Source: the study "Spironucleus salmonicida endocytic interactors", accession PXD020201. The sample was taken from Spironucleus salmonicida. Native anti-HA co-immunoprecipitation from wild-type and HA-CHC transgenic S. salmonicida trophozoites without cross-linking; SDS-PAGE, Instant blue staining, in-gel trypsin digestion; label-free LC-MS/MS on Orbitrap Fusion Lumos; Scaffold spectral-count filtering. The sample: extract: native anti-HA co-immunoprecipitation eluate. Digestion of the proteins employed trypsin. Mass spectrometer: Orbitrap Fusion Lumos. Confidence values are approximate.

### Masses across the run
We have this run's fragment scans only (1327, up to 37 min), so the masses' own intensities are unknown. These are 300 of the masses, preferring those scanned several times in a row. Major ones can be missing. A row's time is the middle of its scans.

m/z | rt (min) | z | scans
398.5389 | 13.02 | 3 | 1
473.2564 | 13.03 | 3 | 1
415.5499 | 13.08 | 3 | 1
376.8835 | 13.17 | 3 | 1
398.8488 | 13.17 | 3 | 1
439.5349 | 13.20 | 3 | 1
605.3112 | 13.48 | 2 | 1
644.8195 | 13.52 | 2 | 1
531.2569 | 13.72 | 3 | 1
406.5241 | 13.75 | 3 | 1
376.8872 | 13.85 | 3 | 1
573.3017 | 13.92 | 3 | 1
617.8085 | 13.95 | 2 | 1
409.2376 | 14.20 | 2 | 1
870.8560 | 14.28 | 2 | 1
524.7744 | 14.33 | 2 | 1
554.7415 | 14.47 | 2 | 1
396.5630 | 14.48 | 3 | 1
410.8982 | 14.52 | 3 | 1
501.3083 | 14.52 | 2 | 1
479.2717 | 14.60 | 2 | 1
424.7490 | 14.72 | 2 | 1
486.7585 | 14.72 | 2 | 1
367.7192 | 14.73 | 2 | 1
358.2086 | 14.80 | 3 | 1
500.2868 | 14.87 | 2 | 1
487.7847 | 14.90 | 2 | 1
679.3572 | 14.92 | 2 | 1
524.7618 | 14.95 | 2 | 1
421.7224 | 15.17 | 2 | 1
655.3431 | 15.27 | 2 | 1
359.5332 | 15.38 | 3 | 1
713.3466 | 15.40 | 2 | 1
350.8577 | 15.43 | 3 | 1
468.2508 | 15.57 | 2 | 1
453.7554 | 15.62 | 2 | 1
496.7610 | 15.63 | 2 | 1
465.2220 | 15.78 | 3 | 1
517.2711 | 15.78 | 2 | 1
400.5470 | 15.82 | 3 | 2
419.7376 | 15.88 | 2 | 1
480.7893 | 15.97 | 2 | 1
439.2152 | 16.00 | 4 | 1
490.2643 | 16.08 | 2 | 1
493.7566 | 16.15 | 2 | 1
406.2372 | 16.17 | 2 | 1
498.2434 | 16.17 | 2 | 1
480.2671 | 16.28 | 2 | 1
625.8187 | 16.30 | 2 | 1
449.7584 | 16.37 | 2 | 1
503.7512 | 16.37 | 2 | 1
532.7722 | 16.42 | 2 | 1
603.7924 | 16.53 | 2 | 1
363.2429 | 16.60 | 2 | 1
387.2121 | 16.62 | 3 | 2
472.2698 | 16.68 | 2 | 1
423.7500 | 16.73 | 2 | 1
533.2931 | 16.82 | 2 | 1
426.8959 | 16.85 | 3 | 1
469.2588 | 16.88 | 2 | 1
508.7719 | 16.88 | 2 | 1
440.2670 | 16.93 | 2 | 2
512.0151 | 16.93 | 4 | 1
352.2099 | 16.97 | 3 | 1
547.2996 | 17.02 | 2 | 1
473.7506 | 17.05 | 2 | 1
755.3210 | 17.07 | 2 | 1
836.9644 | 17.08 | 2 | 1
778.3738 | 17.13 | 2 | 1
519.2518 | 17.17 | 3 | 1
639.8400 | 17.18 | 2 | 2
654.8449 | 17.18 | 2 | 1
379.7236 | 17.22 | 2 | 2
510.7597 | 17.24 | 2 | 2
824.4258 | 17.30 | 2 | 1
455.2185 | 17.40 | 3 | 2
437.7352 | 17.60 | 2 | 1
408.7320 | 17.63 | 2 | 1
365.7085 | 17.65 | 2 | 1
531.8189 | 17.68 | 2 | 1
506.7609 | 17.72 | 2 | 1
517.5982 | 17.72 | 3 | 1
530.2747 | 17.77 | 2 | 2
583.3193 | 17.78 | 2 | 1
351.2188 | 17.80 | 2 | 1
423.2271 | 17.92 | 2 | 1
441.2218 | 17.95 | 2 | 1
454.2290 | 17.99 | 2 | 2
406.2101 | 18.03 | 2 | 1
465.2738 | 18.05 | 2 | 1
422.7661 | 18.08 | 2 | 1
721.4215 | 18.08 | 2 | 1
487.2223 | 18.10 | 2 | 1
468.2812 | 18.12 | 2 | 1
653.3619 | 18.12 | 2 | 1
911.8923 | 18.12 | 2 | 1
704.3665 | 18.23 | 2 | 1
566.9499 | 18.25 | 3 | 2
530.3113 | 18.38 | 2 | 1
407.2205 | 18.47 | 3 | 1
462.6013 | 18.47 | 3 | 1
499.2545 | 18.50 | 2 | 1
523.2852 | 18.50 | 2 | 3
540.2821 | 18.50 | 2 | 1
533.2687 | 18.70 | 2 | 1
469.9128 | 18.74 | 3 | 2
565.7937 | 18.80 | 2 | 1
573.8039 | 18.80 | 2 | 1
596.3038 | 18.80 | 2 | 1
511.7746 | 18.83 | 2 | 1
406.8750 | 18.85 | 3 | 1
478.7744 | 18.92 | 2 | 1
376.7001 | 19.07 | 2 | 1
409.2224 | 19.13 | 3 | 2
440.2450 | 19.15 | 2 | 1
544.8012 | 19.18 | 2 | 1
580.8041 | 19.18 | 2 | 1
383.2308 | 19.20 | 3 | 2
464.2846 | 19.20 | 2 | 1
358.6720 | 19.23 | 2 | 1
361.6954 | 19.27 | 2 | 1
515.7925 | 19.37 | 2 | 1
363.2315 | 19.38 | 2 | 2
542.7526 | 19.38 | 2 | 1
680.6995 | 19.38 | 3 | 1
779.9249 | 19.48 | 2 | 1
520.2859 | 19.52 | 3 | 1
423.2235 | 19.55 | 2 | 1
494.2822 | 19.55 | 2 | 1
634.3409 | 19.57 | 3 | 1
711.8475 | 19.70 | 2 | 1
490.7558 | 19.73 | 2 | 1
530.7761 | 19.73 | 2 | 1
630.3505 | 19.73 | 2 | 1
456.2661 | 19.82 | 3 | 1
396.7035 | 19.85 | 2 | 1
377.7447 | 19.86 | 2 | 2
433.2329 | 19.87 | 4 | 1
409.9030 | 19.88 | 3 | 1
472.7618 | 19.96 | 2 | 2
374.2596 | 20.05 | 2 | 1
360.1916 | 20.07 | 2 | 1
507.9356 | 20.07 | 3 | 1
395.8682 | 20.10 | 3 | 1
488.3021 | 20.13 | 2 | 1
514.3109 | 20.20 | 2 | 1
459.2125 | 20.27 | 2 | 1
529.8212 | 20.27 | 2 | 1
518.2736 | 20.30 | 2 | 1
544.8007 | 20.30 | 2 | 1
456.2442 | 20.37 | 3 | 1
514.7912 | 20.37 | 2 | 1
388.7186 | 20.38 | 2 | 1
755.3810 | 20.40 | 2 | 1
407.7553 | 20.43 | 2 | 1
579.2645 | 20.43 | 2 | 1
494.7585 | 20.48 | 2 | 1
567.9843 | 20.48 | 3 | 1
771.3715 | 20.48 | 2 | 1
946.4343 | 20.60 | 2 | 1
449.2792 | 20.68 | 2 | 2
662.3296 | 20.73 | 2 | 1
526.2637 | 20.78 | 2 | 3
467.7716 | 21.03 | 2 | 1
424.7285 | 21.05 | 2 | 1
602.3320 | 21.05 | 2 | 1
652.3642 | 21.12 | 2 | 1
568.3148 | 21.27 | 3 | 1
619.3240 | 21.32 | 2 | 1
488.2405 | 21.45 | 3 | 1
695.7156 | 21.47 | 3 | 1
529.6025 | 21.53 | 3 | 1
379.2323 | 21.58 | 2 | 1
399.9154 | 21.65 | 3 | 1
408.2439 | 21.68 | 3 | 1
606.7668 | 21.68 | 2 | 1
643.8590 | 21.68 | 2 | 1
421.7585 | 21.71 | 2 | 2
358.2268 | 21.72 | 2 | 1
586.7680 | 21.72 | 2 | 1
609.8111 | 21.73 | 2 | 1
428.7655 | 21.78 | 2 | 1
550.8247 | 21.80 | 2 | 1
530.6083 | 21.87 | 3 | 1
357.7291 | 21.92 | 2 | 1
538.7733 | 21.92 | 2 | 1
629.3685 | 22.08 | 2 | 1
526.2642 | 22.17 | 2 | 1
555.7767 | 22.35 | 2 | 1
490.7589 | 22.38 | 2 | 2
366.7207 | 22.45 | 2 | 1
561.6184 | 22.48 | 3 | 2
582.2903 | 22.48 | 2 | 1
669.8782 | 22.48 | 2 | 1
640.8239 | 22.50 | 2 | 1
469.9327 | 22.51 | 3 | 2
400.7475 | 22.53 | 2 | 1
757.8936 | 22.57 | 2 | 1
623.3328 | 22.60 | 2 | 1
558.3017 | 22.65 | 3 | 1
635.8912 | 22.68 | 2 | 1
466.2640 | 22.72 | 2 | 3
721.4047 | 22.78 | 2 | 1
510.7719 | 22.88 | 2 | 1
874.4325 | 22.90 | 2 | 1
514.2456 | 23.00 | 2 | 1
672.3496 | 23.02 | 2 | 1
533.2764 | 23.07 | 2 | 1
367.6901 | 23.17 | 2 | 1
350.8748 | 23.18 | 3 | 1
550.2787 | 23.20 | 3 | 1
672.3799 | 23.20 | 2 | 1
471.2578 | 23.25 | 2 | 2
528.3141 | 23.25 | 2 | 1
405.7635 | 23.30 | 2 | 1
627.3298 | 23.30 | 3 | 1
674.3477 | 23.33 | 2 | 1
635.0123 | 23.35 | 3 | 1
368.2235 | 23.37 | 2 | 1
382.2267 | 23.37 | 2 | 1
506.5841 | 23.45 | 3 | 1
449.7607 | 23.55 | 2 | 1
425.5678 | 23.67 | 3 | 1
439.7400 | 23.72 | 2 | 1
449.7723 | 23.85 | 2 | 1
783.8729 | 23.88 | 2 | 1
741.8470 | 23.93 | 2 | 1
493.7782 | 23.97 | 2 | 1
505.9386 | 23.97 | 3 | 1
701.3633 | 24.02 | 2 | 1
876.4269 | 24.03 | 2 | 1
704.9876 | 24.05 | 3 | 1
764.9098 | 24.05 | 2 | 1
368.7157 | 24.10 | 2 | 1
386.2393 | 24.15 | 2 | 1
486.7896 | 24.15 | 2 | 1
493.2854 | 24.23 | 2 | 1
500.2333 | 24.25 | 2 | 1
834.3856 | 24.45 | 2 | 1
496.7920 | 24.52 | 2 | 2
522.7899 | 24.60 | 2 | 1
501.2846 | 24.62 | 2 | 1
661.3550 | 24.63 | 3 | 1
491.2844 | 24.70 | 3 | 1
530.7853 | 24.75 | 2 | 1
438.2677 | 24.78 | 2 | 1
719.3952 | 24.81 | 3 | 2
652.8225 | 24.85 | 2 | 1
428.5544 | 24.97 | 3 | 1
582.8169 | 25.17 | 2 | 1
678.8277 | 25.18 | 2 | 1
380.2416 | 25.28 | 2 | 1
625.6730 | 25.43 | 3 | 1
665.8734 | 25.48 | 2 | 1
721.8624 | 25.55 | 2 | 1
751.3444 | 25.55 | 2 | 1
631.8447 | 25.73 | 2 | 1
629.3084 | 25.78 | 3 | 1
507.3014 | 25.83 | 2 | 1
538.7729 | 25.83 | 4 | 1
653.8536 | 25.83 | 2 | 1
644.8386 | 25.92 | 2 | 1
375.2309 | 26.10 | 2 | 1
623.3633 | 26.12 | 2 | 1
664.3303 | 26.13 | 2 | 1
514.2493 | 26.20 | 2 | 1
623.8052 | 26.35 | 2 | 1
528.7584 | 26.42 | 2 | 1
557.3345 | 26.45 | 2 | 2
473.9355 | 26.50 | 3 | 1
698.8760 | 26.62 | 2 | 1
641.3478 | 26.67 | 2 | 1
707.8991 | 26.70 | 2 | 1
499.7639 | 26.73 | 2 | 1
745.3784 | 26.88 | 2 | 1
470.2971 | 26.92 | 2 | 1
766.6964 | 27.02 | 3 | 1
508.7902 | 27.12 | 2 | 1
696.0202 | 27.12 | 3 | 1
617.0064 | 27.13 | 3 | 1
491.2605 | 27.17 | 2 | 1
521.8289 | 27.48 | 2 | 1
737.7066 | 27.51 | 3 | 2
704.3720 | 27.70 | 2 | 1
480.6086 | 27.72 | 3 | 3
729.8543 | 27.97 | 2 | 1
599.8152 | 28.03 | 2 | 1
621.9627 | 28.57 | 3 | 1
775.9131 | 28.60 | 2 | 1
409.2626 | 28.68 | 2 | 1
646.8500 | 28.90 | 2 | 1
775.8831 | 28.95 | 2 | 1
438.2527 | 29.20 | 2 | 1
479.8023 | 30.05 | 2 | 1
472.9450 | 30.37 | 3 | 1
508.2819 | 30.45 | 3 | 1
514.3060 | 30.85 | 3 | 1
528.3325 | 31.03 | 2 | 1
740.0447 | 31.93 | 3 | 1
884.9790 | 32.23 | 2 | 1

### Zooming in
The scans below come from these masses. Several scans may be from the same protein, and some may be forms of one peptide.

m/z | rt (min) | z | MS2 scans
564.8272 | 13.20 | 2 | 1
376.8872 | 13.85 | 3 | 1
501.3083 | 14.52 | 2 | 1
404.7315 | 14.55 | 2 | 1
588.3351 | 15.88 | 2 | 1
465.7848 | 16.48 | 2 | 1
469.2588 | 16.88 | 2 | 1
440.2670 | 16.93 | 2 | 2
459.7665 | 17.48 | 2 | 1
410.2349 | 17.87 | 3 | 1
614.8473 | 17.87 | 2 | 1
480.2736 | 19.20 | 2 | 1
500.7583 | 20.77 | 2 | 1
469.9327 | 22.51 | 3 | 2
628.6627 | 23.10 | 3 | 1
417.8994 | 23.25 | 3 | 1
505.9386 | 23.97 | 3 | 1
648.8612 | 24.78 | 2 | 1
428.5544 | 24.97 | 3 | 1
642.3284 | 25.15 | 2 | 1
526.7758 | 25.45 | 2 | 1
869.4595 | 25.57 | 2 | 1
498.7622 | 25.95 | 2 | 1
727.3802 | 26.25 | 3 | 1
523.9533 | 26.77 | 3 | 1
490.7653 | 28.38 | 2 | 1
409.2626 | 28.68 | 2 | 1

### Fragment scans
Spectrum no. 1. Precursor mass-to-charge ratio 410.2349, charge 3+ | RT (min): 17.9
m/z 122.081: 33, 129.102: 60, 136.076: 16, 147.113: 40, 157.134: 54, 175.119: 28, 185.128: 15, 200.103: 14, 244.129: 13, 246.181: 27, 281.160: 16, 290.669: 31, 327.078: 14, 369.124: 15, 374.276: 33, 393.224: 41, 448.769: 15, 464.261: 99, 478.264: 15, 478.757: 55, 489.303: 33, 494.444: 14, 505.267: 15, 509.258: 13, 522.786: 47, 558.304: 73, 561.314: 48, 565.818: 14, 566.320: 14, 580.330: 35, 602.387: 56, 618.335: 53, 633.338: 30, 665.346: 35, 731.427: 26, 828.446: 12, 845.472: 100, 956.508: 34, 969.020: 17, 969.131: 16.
Peak assignments:
m/z 147.113: y1 +K
m/z 246.181: y2 +V
m/z 374.276: y3 +K
m/z 489.303: y4 +D
m/z 602.387: y5 +L
m/z 731.427: y6 +E
m/z 845.472: y7 +N
m/z 522.786: y9^2+ +AQ
m/z 558.304: y10^2+ +A
m/z 185.128: b2 +IA
m/z 129.102: y1-H2O
m/z 828.446: y7-NH3
m/z 956.508: y8-NH3
m/z 478.264: y8-H2O^2+
m/z 478.757: y8-NH3^2+
m/z 157.134: a2
m/z 200.103: int. AQ
m/z 244.129: int. DK
Potential peptides:
#1 IAAQNELDKVK 99%
Further peaks fit a co-eluting peptide: AHRGSVGPAAFR [z=3] - y1 175.119, y3 393.224, y4 464.261, b5 509.258, y5 561.314, y6 618.335, b7 665.346

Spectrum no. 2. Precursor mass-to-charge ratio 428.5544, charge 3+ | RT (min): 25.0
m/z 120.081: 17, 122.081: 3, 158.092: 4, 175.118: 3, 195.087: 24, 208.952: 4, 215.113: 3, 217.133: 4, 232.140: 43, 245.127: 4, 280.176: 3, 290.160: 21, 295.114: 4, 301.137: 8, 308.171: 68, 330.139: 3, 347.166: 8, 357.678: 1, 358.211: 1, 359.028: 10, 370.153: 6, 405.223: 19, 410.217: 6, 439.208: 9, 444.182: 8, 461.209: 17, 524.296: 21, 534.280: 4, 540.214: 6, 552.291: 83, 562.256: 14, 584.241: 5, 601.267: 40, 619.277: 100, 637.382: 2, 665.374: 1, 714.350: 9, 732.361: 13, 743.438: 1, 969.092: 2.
Peak assignments:
m/z 175.118: y1 +R
m/z 232.140: y2 +G
m/z 347.166: y3 +D
m/z 461.209: y4 +N
m/z 562.256: y5 +T
m/z 619.277: y6 +G
m/z 732.361: y7 +I
m/z 195.087: b2 +HG
m/z 308.171: b3 +I
m/z 405.223: b4 +P
m/z 552.291: b5 +F
m/z 665.374: b6 +I
m/z 158.092: y1-NH3
m/z 215.113: y2-NH3
m/z 330.139: y3-NH3
m/z 444.182: y4-NH3
m/z 601.267: y6-H2O
m/z 301.137: y6-H2O^2+
m/z 714.350: y7-H2O
m/z 357.678: y7-H2O^2+
m/z 290.160: b3-H2O
m/z 534.280: b5-H2O
m/z 280.176: a3
m/z 524.296: a5
m/z 637.382: a6
m/z 217.133: int. PF-CO
m/z 245.127: int. PF
m/z 358.211: int. IPF
m/z 120.081: imm(F)
Potential peptides:
#1 HGIPFIGTNDGR 99%

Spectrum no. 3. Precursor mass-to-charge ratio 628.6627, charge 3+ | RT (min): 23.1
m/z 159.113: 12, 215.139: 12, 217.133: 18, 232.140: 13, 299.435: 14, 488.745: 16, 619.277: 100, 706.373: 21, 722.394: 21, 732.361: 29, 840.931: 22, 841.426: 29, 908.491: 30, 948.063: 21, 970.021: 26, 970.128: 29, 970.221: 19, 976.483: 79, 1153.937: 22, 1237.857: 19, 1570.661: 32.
Against scan 2, this peptide measures about 600.32 Da heavier. Shared peaks include that scan's y2, y6 and y7. Shifted by that mass: that scan's b3 to 908.491 (b9 here).
Peak assignments:
m/z 232.140: y2 +GR
m/z 619.277: y6
m/z 732.361: y7 +I
m/z 976.483: y9 +PF
m/z 488.745: y9^2+
m/z 706.373: y13^2+
m/z 908.491: b9
m/z 840.931: y16-NH3^2+
m/z 159.113: a2
m/z 841.426: y16-NH3^2+ 13C
Potential peptides:
#1 SVQTGKHGIPFIGTNDGR 90%

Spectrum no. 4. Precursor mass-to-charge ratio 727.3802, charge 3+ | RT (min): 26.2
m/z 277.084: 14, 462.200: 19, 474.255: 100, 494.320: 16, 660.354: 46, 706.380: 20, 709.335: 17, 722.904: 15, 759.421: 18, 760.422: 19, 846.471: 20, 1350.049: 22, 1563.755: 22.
Peak assignments:
m/z 474.255: y4
m/z 660.354: y6 +SV
m/z 759.421: y7 +V
m/z 722.904: y14^2+
m/z 277.084: b2 +M(ox)E
Potential peptides:
#1 M(ox)ENVFVIGKNSSVVSVPTEK 90%

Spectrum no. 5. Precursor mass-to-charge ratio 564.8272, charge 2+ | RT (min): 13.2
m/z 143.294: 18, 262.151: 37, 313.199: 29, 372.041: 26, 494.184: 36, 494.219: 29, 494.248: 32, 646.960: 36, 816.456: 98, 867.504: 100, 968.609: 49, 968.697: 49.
Peak assignments:
m/z 262.151: y2 +SR
m/z 816.456: y7
m/z 313.199: b3 +GVR
m/z 867.504: b8
Potential peptides:
#1 GVRPTKVESR 60%

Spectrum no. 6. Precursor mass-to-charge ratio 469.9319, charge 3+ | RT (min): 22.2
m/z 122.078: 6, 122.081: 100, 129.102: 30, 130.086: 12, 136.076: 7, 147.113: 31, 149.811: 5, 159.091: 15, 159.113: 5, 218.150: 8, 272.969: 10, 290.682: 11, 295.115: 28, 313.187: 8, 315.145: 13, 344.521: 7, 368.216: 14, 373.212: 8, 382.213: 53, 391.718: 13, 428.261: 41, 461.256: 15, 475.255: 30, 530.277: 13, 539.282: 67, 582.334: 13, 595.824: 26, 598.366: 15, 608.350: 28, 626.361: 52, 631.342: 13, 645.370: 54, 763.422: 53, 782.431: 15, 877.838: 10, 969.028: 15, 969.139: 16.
Peak assignments:
m/z 147.113: y1 +K
m/z 218.150: y2 +A
m/z 645.370: y5 +WQL
m/z 782.431: y6 +H
m/z 391.718: y6^2+
m/z 428.261: b4
m/z 626.361: b6 +PT
m/z 763.422: b7 +H
m/z 382.213: b7^2+
m/z 475.255: b8^2+ +W
m/z 539.282: b9^2+ +Q
m/z 595.824: b10^2+ +L
m/z 631.342: b11^2+ +A
m/z 129.102: y1-H2O
m/z 130.086: y1-NH3
m/z 608.350: b6-H2O
m/z 373.212: b7-H2O^2+
m/z 530.277: b9-H2O^2+
m/z 598.366: a6
m/z 313.187: int. QLA
m/z 315.145: int. WQ
m/z 159.091: imm(W)
Potential peptides:
#1 RLSAPTHWQLAK 99%

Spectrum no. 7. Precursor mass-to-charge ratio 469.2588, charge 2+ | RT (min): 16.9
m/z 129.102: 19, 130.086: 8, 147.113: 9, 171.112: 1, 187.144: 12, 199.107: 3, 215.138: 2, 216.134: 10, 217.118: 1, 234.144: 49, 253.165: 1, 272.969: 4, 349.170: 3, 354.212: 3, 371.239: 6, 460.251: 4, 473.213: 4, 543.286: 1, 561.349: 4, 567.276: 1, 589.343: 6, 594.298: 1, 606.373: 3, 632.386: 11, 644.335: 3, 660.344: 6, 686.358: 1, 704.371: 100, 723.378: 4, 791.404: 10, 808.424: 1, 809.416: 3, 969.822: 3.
Peak assignments:
m/z 147.113: y1 +K
m/z 234.144: y2 +S
m/z 349.170: y3 +D
m/z 567.276: y5 +FA
m/z 723.378: y6 +R
m/z 215.138: b2 +TI
m/z 371.239: b3 +R
m/z 589.343: b5 +FA
m/z 704.371: b6 +D
m/z 791.404: b7 +S
m/z 129.102: y1-H2O
m/z 130.086: y1-NH3
m/z 216.134: y2-H2O
m/z 217.118: y2-NH3
m/z 354.212: b3-NH3
m/z 686.358: b6-H2O
m/z 187.144: a2
m/z 561.349: a5
m/z 460.251: p-H2O^2+
Potential peptides:
#1 TIRFADSK 98%

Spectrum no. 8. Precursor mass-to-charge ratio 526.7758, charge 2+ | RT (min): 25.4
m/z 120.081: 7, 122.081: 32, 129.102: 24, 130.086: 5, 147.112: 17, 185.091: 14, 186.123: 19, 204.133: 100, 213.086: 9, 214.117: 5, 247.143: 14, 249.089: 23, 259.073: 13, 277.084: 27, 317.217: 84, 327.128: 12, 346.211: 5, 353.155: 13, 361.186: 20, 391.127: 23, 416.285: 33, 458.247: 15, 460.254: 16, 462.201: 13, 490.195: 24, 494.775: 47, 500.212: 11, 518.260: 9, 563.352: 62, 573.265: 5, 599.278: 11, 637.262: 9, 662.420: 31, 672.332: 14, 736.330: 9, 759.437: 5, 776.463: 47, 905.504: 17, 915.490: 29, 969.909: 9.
Peak assignments:
m/z 147.112: y1 +K
m/z 204.133: y2 +G
m/z 317.217: y3 +I
m/z 416.285: y4 +V
m/z 563.352: y5 +F
m/z 662.420: y6 +V
m/z 776.463: y7 +N
m/z 905.504: y8 +E
m/z 277.084: b2 +M(ox)E
m/z 391.127: b3 +N
m/z 490.195: b4 +V
m/z 637.262: b5 +F
m/z 736.330: b6 +V
m/z 129.102: y1-H2O
m/z 130.086: y1-NH3
m/z 186.123: y2-H2O
m/z 759.437: y7-NH3
m/z 213.086: b2-CH4SO
m/z 259.073: b2-H2O
m/z 327.128: b3-CH4SO
m/z 573.265: b5-CH4SO
m/z 672.332: b6-CH4SO
m/z 249.089: a2
m/z 462.201: a4
m/z 494.775: p-CH4SO^2+
m/z 518.260: p-NH3^2+
m/z 214.117: int. NV
m/z 247.143: int. VF
m/z 346.211: int. VFV
m/z 361.186: int. NVF
m/z 460.254: int. NVFV
m/z 120.081: imm(F)
Potential peptides:
#1 M(ox)ENVFVIGK 99%

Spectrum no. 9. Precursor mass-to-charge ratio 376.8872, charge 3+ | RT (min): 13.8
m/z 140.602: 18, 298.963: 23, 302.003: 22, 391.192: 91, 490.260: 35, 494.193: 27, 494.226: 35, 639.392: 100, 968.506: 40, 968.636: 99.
Peak assignments:
m/z 391.192: y3 +ESR
m/z 490.260: y4 +V
m/z 639.392: b6
Potential peptides:
#1 GVRPTKVESR 60%

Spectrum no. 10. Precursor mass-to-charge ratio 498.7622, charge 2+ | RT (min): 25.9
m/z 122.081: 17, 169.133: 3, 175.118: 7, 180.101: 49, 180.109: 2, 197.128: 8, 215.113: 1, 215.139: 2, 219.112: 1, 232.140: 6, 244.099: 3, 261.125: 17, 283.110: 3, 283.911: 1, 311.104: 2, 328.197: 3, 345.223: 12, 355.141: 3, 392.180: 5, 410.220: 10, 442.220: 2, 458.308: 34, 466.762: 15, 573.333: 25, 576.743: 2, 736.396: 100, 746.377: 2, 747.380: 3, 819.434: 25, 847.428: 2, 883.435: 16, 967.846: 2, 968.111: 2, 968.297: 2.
Peak assignments:
m/z 175.118: y1 +R
m/z 232.140: y2 +G
m/z 345.223: y3 +L
m/z 458.308: y4 +I
m/z 573.333: y5 +D
m/z 736.396: y6 +Y
m/z 883.435: y7 +M(ox)
m/z 442.220: y7^2+
m/z 261.125: b2 +IM(ox)
m/z 215.113: y2-NH3
m/z 328.197: y3-NH3
m/z 819.434: y7-CH4SO
m/z 410.220: y7-CH4SO^2+
m/z 197.128: b2-CH4SO
m/z 466.762: p-CH4SO^2+
m/z 283.110: int. M(ox)Y-CO
m/z 311.104: int. M(ox)Y
m/z 392.180: int. YDI
Potential peptides:
#1 IM(ox)YDILGR 99%

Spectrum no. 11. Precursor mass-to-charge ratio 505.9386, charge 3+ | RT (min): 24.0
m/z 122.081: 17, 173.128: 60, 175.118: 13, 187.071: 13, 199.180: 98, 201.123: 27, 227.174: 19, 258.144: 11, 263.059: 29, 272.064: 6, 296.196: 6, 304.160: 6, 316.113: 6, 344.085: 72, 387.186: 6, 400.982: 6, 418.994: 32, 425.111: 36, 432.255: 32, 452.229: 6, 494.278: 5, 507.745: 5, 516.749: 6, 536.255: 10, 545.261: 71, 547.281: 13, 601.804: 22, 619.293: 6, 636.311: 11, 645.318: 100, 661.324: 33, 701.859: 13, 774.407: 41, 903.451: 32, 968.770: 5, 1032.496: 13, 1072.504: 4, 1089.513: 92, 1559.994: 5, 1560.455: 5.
Peak assignments:
m/z 175.118: y1 +R
m/z 304.160: y2 +E
m/z 432.255: y3 +K
m/z 547.281: y4 +D
m/z 661.324: y5 +N
m/z 774.407: y6 +L
m/z 903.451: y7 +E
m/z 452.229: y7^2+
m/z 1032.496: y8 +E
m/z 516.749: y8^2+
m/z 1089.513: y9 +G
m/z 545.261: y9^2+
m/z 601.804: y10^2+ +L
m/z 645.318: y11^2+ +S
m/z 701.859: y12^2+ +I
m/z 227.174: b2 +II
m/z 507.745: y8-H2O^2+
m/z 536.255: y9-H2O^2+
m/z 636.311: y11-H2O^2+
m/z 296.196: b3-H2O
m/z 199.180: a2
m/z 173.128: int. IS-CO
m/z 187.071: int. GE
m/z 201.123: int. IS
m/z 258.144: int. KE
m/z 316.113: int. GEE
m/z 387.186: int. SLGE
Potential peptides:
#1 IISLGEELNDKER 99%

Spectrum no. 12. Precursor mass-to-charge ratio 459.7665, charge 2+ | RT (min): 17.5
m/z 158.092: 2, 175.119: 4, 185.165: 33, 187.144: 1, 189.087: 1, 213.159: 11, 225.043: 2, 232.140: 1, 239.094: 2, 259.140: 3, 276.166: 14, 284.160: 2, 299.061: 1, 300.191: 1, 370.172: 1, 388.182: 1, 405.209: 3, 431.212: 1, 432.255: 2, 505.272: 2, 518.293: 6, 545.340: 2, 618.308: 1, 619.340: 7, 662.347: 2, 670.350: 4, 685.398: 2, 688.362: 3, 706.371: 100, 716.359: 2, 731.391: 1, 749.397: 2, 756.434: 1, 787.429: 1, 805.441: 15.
Peak assignments:
m/z 175.119: y1 +R
m/z 276.166: y2 +T
m/z 405.209: y3 +E
m/z 518.293: y4 +I
m/z 619.340: y5 +T
m/z 706.371: y6 +S
m/z 805.441: y7 +V
m/z 213.159: b2 +IV
m/z 300.191: b3 +S
m/z 158.092: y1-NH3
m/z 259.140: y2-NH3
m/z 388.182: y3-NH3
m/z 688.362: y6-H2O
m/z 787.429: y7-H2O
m/z 185.165: a2
m/z 189.087: int. ST
m/z 431.212: int. STIE
Potential peptides:
#1 IVSTIETR 99%

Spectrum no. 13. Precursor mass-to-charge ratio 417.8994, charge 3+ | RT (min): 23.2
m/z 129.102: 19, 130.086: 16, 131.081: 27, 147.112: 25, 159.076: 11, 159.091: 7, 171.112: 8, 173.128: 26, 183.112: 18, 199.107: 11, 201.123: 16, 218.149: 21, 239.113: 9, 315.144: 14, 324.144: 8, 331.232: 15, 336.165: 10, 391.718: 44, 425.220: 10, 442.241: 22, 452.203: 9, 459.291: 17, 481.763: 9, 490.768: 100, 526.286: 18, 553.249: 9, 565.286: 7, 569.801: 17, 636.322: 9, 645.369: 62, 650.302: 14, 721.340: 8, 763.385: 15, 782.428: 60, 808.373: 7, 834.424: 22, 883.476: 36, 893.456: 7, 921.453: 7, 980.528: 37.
Against scan 6, this peptide measures about 156.10 Da lighter. The peaks in common include that scan's y1, y2, y5, y6 and y6^2+.
Peak assignments:
m/z 147.112: y1 +K
m/z 218.149: y2 +A
m/z 331.232: y3 +L
m/z 459.291: y4 +Q
m/z 645.369: y5 +W
m/z 782.428: y6 +H
m/z 391.718: y6^2+
m/z 883.476: y7 +T
m/z 442.241: y7^2+
m/z 980.528: y8 +P
m/z 490.768: y8^2+
m/z 526.286: y9^2+ +A
m/z 569.801: y10^2+ +S
m/z 201.123: b2 +LS
m/z 921.453: b8
m/z 129.102: y1-H2O
m/z 130.086: y1-NH3
m/z 481.763: y8-H2O^2+
m/z 183.112: b2-H2O
m/z 173.128: a2
m/z 893.456: a8
m/z 131.081: int. SA-CO
m/z 159.076: int. SA
m/z 171.112: int. PT-CO
m/z 199.107: int. PT
m/z 239.113: int. TH
m/z 315.144: int. WQ
m/z 324.144: int. HW
m/z 336.165: int. PTH
m/z 452.203: int. HWQ
m/z 553.249: int. THWQ
m/z 565.286: int. HWQL
m/z 650.302: int. PTHWQ
m/z 763.385: int. PTHWQL
m/z 159.091: imm(W)
Potential peptides:
#1 LSAPTHWQLAK 99%

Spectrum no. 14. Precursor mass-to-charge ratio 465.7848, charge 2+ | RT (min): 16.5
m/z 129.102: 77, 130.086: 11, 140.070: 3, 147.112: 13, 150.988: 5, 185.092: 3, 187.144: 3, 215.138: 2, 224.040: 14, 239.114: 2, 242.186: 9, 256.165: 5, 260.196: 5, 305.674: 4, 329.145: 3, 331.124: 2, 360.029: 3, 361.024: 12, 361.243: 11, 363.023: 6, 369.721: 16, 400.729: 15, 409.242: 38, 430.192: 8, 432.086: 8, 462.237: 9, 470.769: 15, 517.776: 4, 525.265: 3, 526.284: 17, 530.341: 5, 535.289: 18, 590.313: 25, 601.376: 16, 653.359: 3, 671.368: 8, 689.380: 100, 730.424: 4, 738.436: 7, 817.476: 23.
Peak assignments:
m/z 147.112: y1 +K
m/z 260.196: y2 +I
m/z 361.243: y3 +T
m/z 590.313: y5 +ND
m/z 689.380: y6 +V
m/z 817.476: y7 +K
m/z 409.242: y7^2+
m/z 242.186: b2 +IK
m/z 671.368: b6
m/z 129.102: y1-H2O
m/z 130.086: y1-NH3
m/z 400.729: y7-NH3^2+
m/z 653.359: b6-H2O
m/z 187.144: int. TI-CO
m/z 215.138: int. TI
m/z 329.145: int. VND
m/z 331.124: int. NDT
m/z 430.192: int. VNDT
Potential peptides:
#1 IKVNDTIK 95%

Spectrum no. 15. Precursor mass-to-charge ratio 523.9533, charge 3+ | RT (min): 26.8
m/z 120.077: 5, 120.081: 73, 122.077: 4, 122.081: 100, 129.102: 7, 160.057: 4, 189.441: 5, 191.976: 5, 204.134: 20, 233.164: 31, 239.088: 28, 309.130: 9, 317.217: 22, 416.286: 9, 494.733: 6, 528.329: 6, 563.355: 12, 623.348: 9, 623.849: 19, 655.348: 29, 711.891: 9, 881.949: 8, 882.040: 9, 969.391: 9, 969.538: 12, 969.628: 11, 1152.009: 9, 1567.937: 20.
Compared with scan 8, the neutral mass is about 517.30 Da heavier. The peaks in common include scan 8's y2, y3, y4 and y5.
Peak assignments:
m/z 204.134: y2 +GK
m/z 317.217: y3 +I
m/z 416.286: y4 +V
m/z 563.355: y5 +F
m/z 655.348: y11^2+
m/z 711.891: y12^2+ +L
m/z 129.102: y1-H2O
m/z 623.348: y11-CH4SO^2+
m/z 233.164: a2
m/z 120.081: imm(F)
Potential peptides:
#1 FLTRM(ox)ENVFVIGK 99%

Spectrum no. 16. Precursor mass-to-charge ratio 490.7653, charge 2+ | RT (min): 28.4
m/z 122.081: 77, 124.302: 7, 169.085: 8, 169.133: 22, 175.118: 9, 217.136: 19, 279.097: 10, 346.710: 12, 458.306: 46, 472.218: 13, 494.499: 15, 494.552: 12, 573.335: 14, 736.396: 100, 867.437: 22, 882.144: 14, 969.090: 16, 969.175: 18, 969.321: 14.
Compared with scan 10, the neutral mass is about 15.99 Da lighter. The peaks in common include scan 10's y1, y4, y5 and y6. Moved by the same mass: scan 10's y7 to 867.437.
Peak assignments:
m/z 175.118: y1 +R
m/z 458.306: y4 +ILG
m/z 573.335: y5 +D
m/z 736.396: y6 +Y
m/z 867.437: y7 +M
m/z 217.136: a2
m/z 279.097: int. YD
Potential peptides:
#1 IMYDILGR 99%

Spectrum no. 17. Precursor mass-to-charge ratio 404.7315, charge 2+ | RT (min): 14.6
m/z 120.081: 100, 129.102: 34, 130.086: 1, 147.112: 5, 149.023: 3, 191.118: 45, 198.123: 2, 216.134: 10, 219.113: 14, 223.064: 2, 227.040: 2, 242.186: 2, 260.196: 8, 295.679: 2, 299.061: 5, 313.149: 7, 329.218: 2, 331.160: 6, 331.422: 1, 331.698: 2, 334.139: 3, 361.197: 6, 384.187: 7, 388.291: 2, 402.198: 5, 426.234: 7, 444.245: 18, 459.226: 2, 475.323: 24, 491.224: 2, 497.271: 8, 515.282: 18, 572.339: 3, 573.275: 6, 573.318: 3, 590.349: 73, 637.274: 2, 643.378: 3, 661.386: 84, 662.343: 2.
Peak assignments:
m/z 147.112: y1 +K
m/z 260.196: y2 +I
m/z 388.291: y3 +K
m/z 475.323: y4 +S
m/z 590.349: y5 +D
m/z 295.679: y5^2+
m/z 661.386: y6 +A
m/z 219.113: b2 +FA
m/z 334.139: b3 +D
m/z 662.343: b6 +SKI
m/z 129.102: y1-H2O
m/z 130.086: y1-NH3
m/z 242.186: y2-H2O
m/z 572.339: y5-H2O
m/z 573.318: y5-NH3
m/z 643.378: y6-H2O
m/z 191.118: a2
m/z 198.123: int. SK-H2O
m/z 216.134: int. SK
m/z 313.149: int. DSK-H2O
m/z 329.218: int. SKI
m/z 331.160: int. DSK
m/z 402.198: int. ADSK
m/z 444.245: int. DSKI
m/z 120.081: imm(F)
Potential peptides:
#1 FADSKIK 99%

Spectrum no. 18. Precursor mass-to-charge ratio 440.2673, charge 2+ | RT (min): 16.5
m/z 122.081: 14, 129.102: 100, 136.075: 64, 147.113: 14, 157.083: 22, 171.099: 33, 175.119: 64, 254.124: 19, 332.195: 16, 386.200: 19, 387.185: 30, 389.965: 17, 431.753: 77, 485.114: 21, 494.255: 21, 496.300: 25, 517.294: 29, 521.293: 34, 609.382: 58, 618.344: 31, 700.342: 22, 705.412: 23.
Peak assignments:
m/z 175.119: y1 +R
m/z 496.300: y4 +HLA
m/z 609.382: y5 +L
m/z 521.293: b4
m/z 705.412: b6 +LA
m/z 254.124: b2-NH3
m/z 431.753: p-NH3^2+
Potential peptides:
#1 NRLHLAR 98%

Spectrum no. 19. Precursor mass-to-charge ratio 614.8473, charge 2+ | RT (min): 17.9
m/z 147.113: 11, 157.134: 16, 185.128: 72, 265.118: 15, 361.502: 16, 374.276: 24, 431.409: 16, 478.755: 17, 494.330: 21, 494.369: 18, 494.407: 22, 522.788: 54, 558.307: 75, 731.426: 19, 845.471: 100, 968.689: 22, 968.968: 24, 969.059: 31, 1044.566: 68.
The same neutral mass as scan 1, in a different charge state and at about the same time. Recurring here: scan 1's b2, y1, y3, y6, y7, y9^2+ and y10^2+.
Peak assignments:
m/z 147.113: y1 +K
m/z 374.276: y3 +KV
m/z 731.426: y6 +ELD
m/z 845.471: y7 +N
m/z 1044.566: y9 +AQ
m/z 522.788: y9^2+
m/z 558.307: y10^2+ +A
m/z 185.128: b2 +IA
m/z 478.755: y8-NH3^2+
m/z 157.134: a2
Potential peptides:
#1 IAAQNELDKVK 99%

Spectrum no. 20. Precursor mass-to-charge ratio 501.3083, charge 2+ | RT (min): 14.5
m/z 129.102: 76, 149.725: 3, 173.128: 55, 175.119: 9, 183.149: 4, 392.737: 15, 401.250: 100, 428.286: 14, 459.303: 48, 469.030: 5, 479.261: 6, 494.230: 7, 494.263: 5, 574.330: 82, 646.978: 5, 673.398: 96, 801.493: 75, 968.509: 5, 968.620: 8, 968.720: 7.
Peak assignments:
m/z 175.119: y1 +R
m/z 459.303: y4 +GKV
m/z 574.330: y5 +D
m/z 673.398: y6 +V
m/z 801.493: y7 +K
m/z 401.250: y7^2+
m/z 428.286: b4
m/z 392.737: y7-NH3^2+
m/z 173.128: a2
Potential peptides:
#1 SIKVDGKVR 99%

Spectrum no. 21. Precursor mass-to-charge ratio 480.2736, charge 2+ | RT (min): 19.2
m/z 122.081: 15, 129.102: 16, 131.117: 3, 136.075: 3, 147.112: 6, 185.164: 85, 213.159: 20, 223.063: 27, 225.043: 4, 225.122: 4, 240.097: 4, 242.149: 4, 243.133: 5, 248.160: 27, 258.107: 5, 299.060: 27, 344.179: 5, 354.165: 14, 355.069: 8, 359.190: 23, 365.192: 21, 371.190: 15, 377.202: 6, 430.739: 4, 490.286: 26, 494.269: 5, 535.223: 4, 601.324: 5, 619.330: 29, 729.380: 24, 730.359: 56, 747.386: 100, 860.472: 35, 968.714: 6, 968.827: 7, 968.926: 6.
Peak assignments:
m/z 147.112: y1 +K
m/z 248.160: y2 +T
m/z 377.202: y3 +E
m/z 490.286: y4 +L
m/z 619.330: y5 +E
m/z 747.386: y6 +Q
m/z 860.472: y7 +L
m/z 430.739: y7^2+
m/z 213.159: b2 +VL
m/z 129.102: y1-H2O
m/z 359.190: y3-H2O
m/z 601.324: y5-H2O
m/z 729.380: y6-H2O
m/z 730.359: y6-NH3
m/z 365.192: y6-H2O^2+
m/z 185.164: a2
m/z 225.122: int. EL-H2O
m/z 240.097: int. QE-H2O
m/z 242.149: int. LQ
m/z 243.133: int. EL
m/z 258.107: int. QE
m/z 344.179: int. LET
m/z 371.190: int. LQE
Potential peptides:
#1 VLQELETK 99%

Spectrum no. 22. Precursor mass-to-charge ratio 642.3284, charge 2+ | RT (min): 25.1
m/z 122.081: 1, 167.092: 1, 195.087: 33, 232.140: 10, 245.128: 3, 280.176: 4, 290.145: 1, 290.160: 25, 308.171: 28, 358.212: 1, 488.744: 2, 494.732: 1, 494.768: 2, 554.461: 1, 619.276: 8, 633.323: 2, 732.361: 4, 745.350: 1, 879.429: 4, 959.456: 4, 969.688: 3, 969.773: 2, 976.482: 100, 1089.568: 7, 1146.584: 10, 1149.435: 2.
The same neutral mass as scan 2, at another charge and at about the same time. Recurring here: scan 2's b2, b3, y2, y6 and y7.
Peak assignments:
m/z 232.140: y2 +GR
m/z 619.276: y6
m/z 732.361: y7 +I
m/z 879.429: y8 +F
m/z 976.482: y9 +P
m/z 488.744: y9^2+
m/z 1089.568: y10 +I
m/z 1146.584: y11 +G
m/z 195.087: b2 +HG
m/z 308.171: b3 +I
m/z 959.456: y9-NH3
m/z 290.160: b3-H2O
m/z 167.092: a2
m/z 280.176: a3
m/z 633.323: p-H2O^2+
m/z 245.128: int. PF
m/z 358.212: int. IPF
Potential peptides:
#1 HGIPFIGTNDGR 99%

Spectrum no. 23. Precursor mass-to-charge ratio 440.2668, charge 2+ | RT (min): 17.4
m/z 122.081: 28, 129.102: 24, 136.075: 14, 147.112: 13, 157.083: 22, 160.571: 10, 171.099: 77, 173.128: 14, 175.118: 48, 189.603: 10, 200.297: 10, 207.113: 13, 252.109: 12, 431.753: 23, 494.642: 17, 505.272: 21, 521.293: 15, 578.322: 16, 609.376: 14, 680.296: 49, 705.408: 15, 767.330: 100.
Same precursor as scan 18. Recurring here: that scan's b4, b6, y1 and y5.
Peak assignments:
m/z 175.118: y1 +R
m/z 609.376: y5
m/z 521.293: b4
m/z 705.408: b6 +LA
m/z 431.753: p-NH3^2+
Potential peptides:
#1 NRLHLAR 90%

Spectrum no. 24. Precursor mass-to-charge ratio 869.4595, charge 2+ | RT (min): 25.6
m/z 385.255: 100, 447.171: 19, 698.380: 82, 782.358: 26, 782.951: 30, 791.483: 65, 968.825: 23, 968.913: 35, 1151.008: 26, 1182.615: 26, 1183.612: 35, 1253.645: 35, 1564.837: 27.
Peak assignments:
m/z 385.255: y3 +PIR
m/z 698.380: y6 +PTD
m/z 1182.615: y10
m/z 1253.645: y11 +A
m/z 1183.612: y10 13C
Potential peptides:
#1 AATQIAEQLNPTDPIR 90%

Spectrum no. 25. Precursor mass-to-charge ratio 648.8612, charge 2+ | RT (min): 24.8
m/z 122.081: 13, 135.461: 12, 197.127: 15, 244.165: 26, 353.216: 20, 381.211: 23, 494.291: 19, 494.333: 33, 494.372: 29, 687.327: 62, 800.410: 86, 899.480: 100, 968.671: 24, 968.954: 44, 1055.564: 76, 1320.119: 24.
Peak assignments:
m/z 244.165: y2 +PK
m/z 687.327: y7
m/z 800.410: y8 +L
m/z 899.480: y9 +V
m/z 1055.564: y11 +GV
m/z 381.211: b4-NH3
Potential peptides:
#1 QLGVVLGGAEEPK 90%

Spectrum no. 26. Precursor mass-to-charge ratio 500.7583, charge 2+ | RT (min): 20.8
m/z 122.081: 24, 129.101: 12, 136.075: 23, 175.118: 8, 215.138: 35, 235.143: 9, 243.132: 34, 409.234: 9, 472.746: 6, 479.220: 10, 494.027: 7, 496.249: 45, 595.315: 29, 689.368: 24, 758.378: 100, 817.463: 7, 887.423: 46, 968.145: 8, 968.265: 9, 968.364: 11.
Peak assignments:
m/z 175.118: y1 +R
m/z 496.249: y4 +TGY
m/z 595.315: y5 +V
m/z 758.378: y6 +Y
m/z 887.423: y7 +E
m/z 243.132: b2 +IE
m/z 479.220: y4-NH3
m/z 215.138: a2
m/z 136.075: imm(Y)
Potential peptides:
#1 IEYVTGYR 99%

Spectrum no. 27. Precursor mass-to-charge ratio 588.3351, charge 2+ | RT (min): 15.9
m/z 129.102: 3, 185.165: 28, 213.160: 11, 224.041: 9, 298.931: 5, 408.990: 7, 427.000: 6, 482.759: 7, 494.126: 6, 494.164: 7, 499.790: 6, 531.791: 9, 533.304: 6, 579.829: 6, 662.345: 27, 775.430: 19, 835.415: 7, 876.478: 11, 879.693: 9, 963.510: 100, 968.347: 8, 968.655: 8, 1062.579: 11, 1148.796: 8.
Relative to scan 12, this peptide measures about 257.14 Da heavier. Shared peaks include scan 12's b2. Shifted by that mass: scan 12's y2 to 533.304 (y4 here), y3 to 662.345 (y5 here), y4 to 775.430 (y6 here), y5 to 876.478 (y7 here), y6 to 963.510 (y8 here).
Peak assignments:
m/z 533.304: y4
m/z 662.345: y5 +E
m/z 775.430: y6 +I
m/z 876.478: y7 +T
m/z 963.510: y8 +S
m/z 1062.579: y9 +V
m/z 531.791: y9^2+
m/z 213.160: b2 +IV
m/z 129.102: y1-H2O
m/z 185.165: a2
Potential peptides:
#1 IVSTIETREK 99%

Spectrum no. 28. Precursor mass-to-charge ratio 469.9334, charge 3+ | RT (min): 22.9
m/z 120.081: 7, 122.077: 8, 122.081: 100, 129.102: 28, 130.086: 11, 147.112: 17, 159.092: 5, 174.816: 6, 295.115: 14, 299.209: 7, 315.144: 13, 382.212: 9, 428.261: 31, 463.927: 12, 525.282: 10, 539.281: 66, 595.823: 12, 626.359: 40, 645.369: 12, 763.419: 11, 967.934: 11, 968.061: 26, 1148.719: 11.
Same precursor as scan 6. The peaks in common include that scan's b4, b6, b7, b7^2+, b9^2+, b10^2+, y1 and y5.
Peak assignments:
m/z 147.112: y1 +K
m/z 645.369: y5
m/z 428.261: b4
m/z 626.359: b6 +PT
m/z 763.419: b7 +H
m/z 382.212: b7^2+
m/z 539.281: b9^2+ +WQ
m/z 595.823: b10^2+ +L
m/z 129.102: y1-H2O
m/z 130.086: y1-NH3
m/z 463.927: p-H2O^3+
m/z 315.144: int. WQ
m/z 159.092: imm(W)
Potential peptides:
#1 RLSAPTHWQLAK 99%

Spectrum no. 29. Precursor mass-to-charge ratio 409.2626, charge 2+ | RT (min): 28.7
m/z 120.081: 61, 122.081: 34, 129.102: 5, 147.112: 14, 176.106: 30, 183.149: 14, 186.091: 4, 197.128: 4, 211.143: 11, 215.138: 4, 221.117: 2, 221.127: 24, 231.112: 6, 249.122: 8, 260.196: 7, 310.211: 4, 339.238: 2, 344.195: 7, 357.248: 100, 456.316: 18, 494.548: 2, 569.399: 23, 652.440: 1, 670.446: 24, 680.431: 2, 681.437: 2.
Peak assignments:
m/z 147.112: y1 +K
m/z 260.196: y2 +I
m/z 357.248: y3 +P
m/z 456.316: y4 +V
m/z 569.399: y5 +L
m/z 670.446: y6 +T
m/z 249.122: b2 +FT
m/z 129.102: y1-H2O
m/z 339.238: y3-H2O
m/z 652.440: y6-H2O
m/z 231.112: b2-H2O
m/z 344.195: b3-H2O
m/z 221.127: a2
m/z 183.149: int. PI-CO
m/z 197.128: int. VP
m/z 211.143: int. PI
m/z 215.138: int. TL
m/z 310.211: int. LVP
m/z 120.081: imm(F)
Potential peptides:
#1 FTLVPIK 99%

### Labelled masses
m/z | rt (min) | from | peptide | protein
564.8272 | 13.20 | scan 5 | GVRPTKVESR (uncertain) | 40S ribosomal protein S4 (V6LN06), if the peptide is right
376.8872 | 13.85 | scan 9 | GVRPTKVESR (uncertain) | 40S ribosomal protein S4 (V6LN06), if the peptide is right
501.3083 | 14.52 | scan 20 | SIKVDGKVR | 40S ribosomal protein S4 (V6LN06)
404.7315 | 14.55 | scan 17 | FADSKIK | 40S ribosomal protein S4 (V6LN06)
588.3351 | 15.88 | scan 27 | IVSTIETREK | 14-3-3 protein (V6LZI4)
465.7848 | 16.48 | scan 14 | IKVNDTIK | 40S ribosomal protein S4 (V6LN06)
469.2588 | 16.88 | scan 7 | TIRFADSK | 40S ribosomal protein S4 (V6LN06)
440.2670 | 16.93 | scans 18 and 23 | NRLHLAR | 40S ribosomal protein S4 (V6LN06)
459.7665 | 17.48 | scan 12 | IVSTIETR | 14-3-3 protein (V6LZI4)
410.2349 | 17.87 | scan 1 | IAAQNELDKVK | Flagellar C1a complex subunit C1a-32 (V6LRJ0)
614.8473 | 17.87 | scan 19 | IAAQNELDKVK | Flagellar C1a complex subunit C1a-32 (V6LRJ0)
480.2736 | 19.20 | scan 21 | VLQELETK | Flagellar C1a complex subunit C1a-32 (V6LRJ0)
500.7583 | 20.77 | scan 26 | IEYVTGYR | 14-3-3 protein (V6LZI4)
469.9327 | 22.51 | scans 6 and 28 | RLSAPTHWQLAK | 40S ribosomal protein S4 (V6LN06)
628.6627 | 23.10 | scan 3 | SVQTGKHGIPFIGTNDGR | 40S ribosomal protein S4 (V6LN06)
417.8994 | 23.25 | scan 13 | LSAPTHWQLAK | 40S ribosomal protein S4 (V6LN06)
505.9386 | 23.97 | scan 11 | IISLGEELNDKER | 14-3-3 protein (V6LZI4)
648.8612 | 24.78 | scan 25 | QLGVVLGGAEEPK | Flagellar C1a complex subunit C1a-32 (V6LRJ0)
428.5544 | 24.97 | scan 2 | HGIPFIGTNDGR | 40S ribosomal protein S4 (V6LN06)
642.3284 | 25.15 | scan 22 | HGIPFIGTNDGR | 40S ribosomal protein S4 (V6LN06)
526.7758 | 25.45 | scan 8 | M(ox)ENVFVIGK | 40S ribosomal protein S4 (V6LN06)
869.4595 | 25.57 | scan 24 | AATQIAEQLNPTDPIR | 14-3-3 protein (V6LZI4)
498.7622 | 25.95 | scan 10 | IM(ox)YDILGR | 40S ribosomal protein S4 (V6LN06)
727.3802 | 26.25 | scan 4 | M(ox)ENVFVIGKNSSVVSVPTEK | 40S ribosomal protein S4 (V6LN06)
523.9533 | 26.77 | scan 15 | FLTRM(ox)ENVFVIGK | 40S ribosomal protein S4 (V6LN06)
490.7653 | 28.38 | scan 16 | IMYDILGR | 40S ribosomal protein S4 (V6LN06)
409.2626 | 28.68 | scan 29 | FTLVPIK | 40S ribosomal protein S4 (V6LN06)

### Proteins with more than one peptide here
- Scans 1, 19, 21 and 25: 3 peptides of Flagellar C1a complex subunit C1a-32 (SS50377_13035, V6LRJ0). These scans cover residues 163-175, 266-276 and 279-286 of its 291 residues.
- Scans 2, 3, 4, 6, 7, 8, 10, 13, 14, 15, 16, 17, 18, 20, 22, 23, 28 and 29: 14 peptides of 40S ribosomal protein S4 (SS50377_14455, V6LN06). These scans cover residues 11-22, 50-56, 69-77, 101-115, 128-161 and 218-241 of its 263 residues. Scans 5 and 9 may belong here too.
- Scans 11, 12, 24, 26 and 27: 5 peptides of 14-3-3 protein (SS50377_13840, V6LZI4). These scans cover residues 30-42, 62-71, 81-88 and 156-171 of its 246 residues.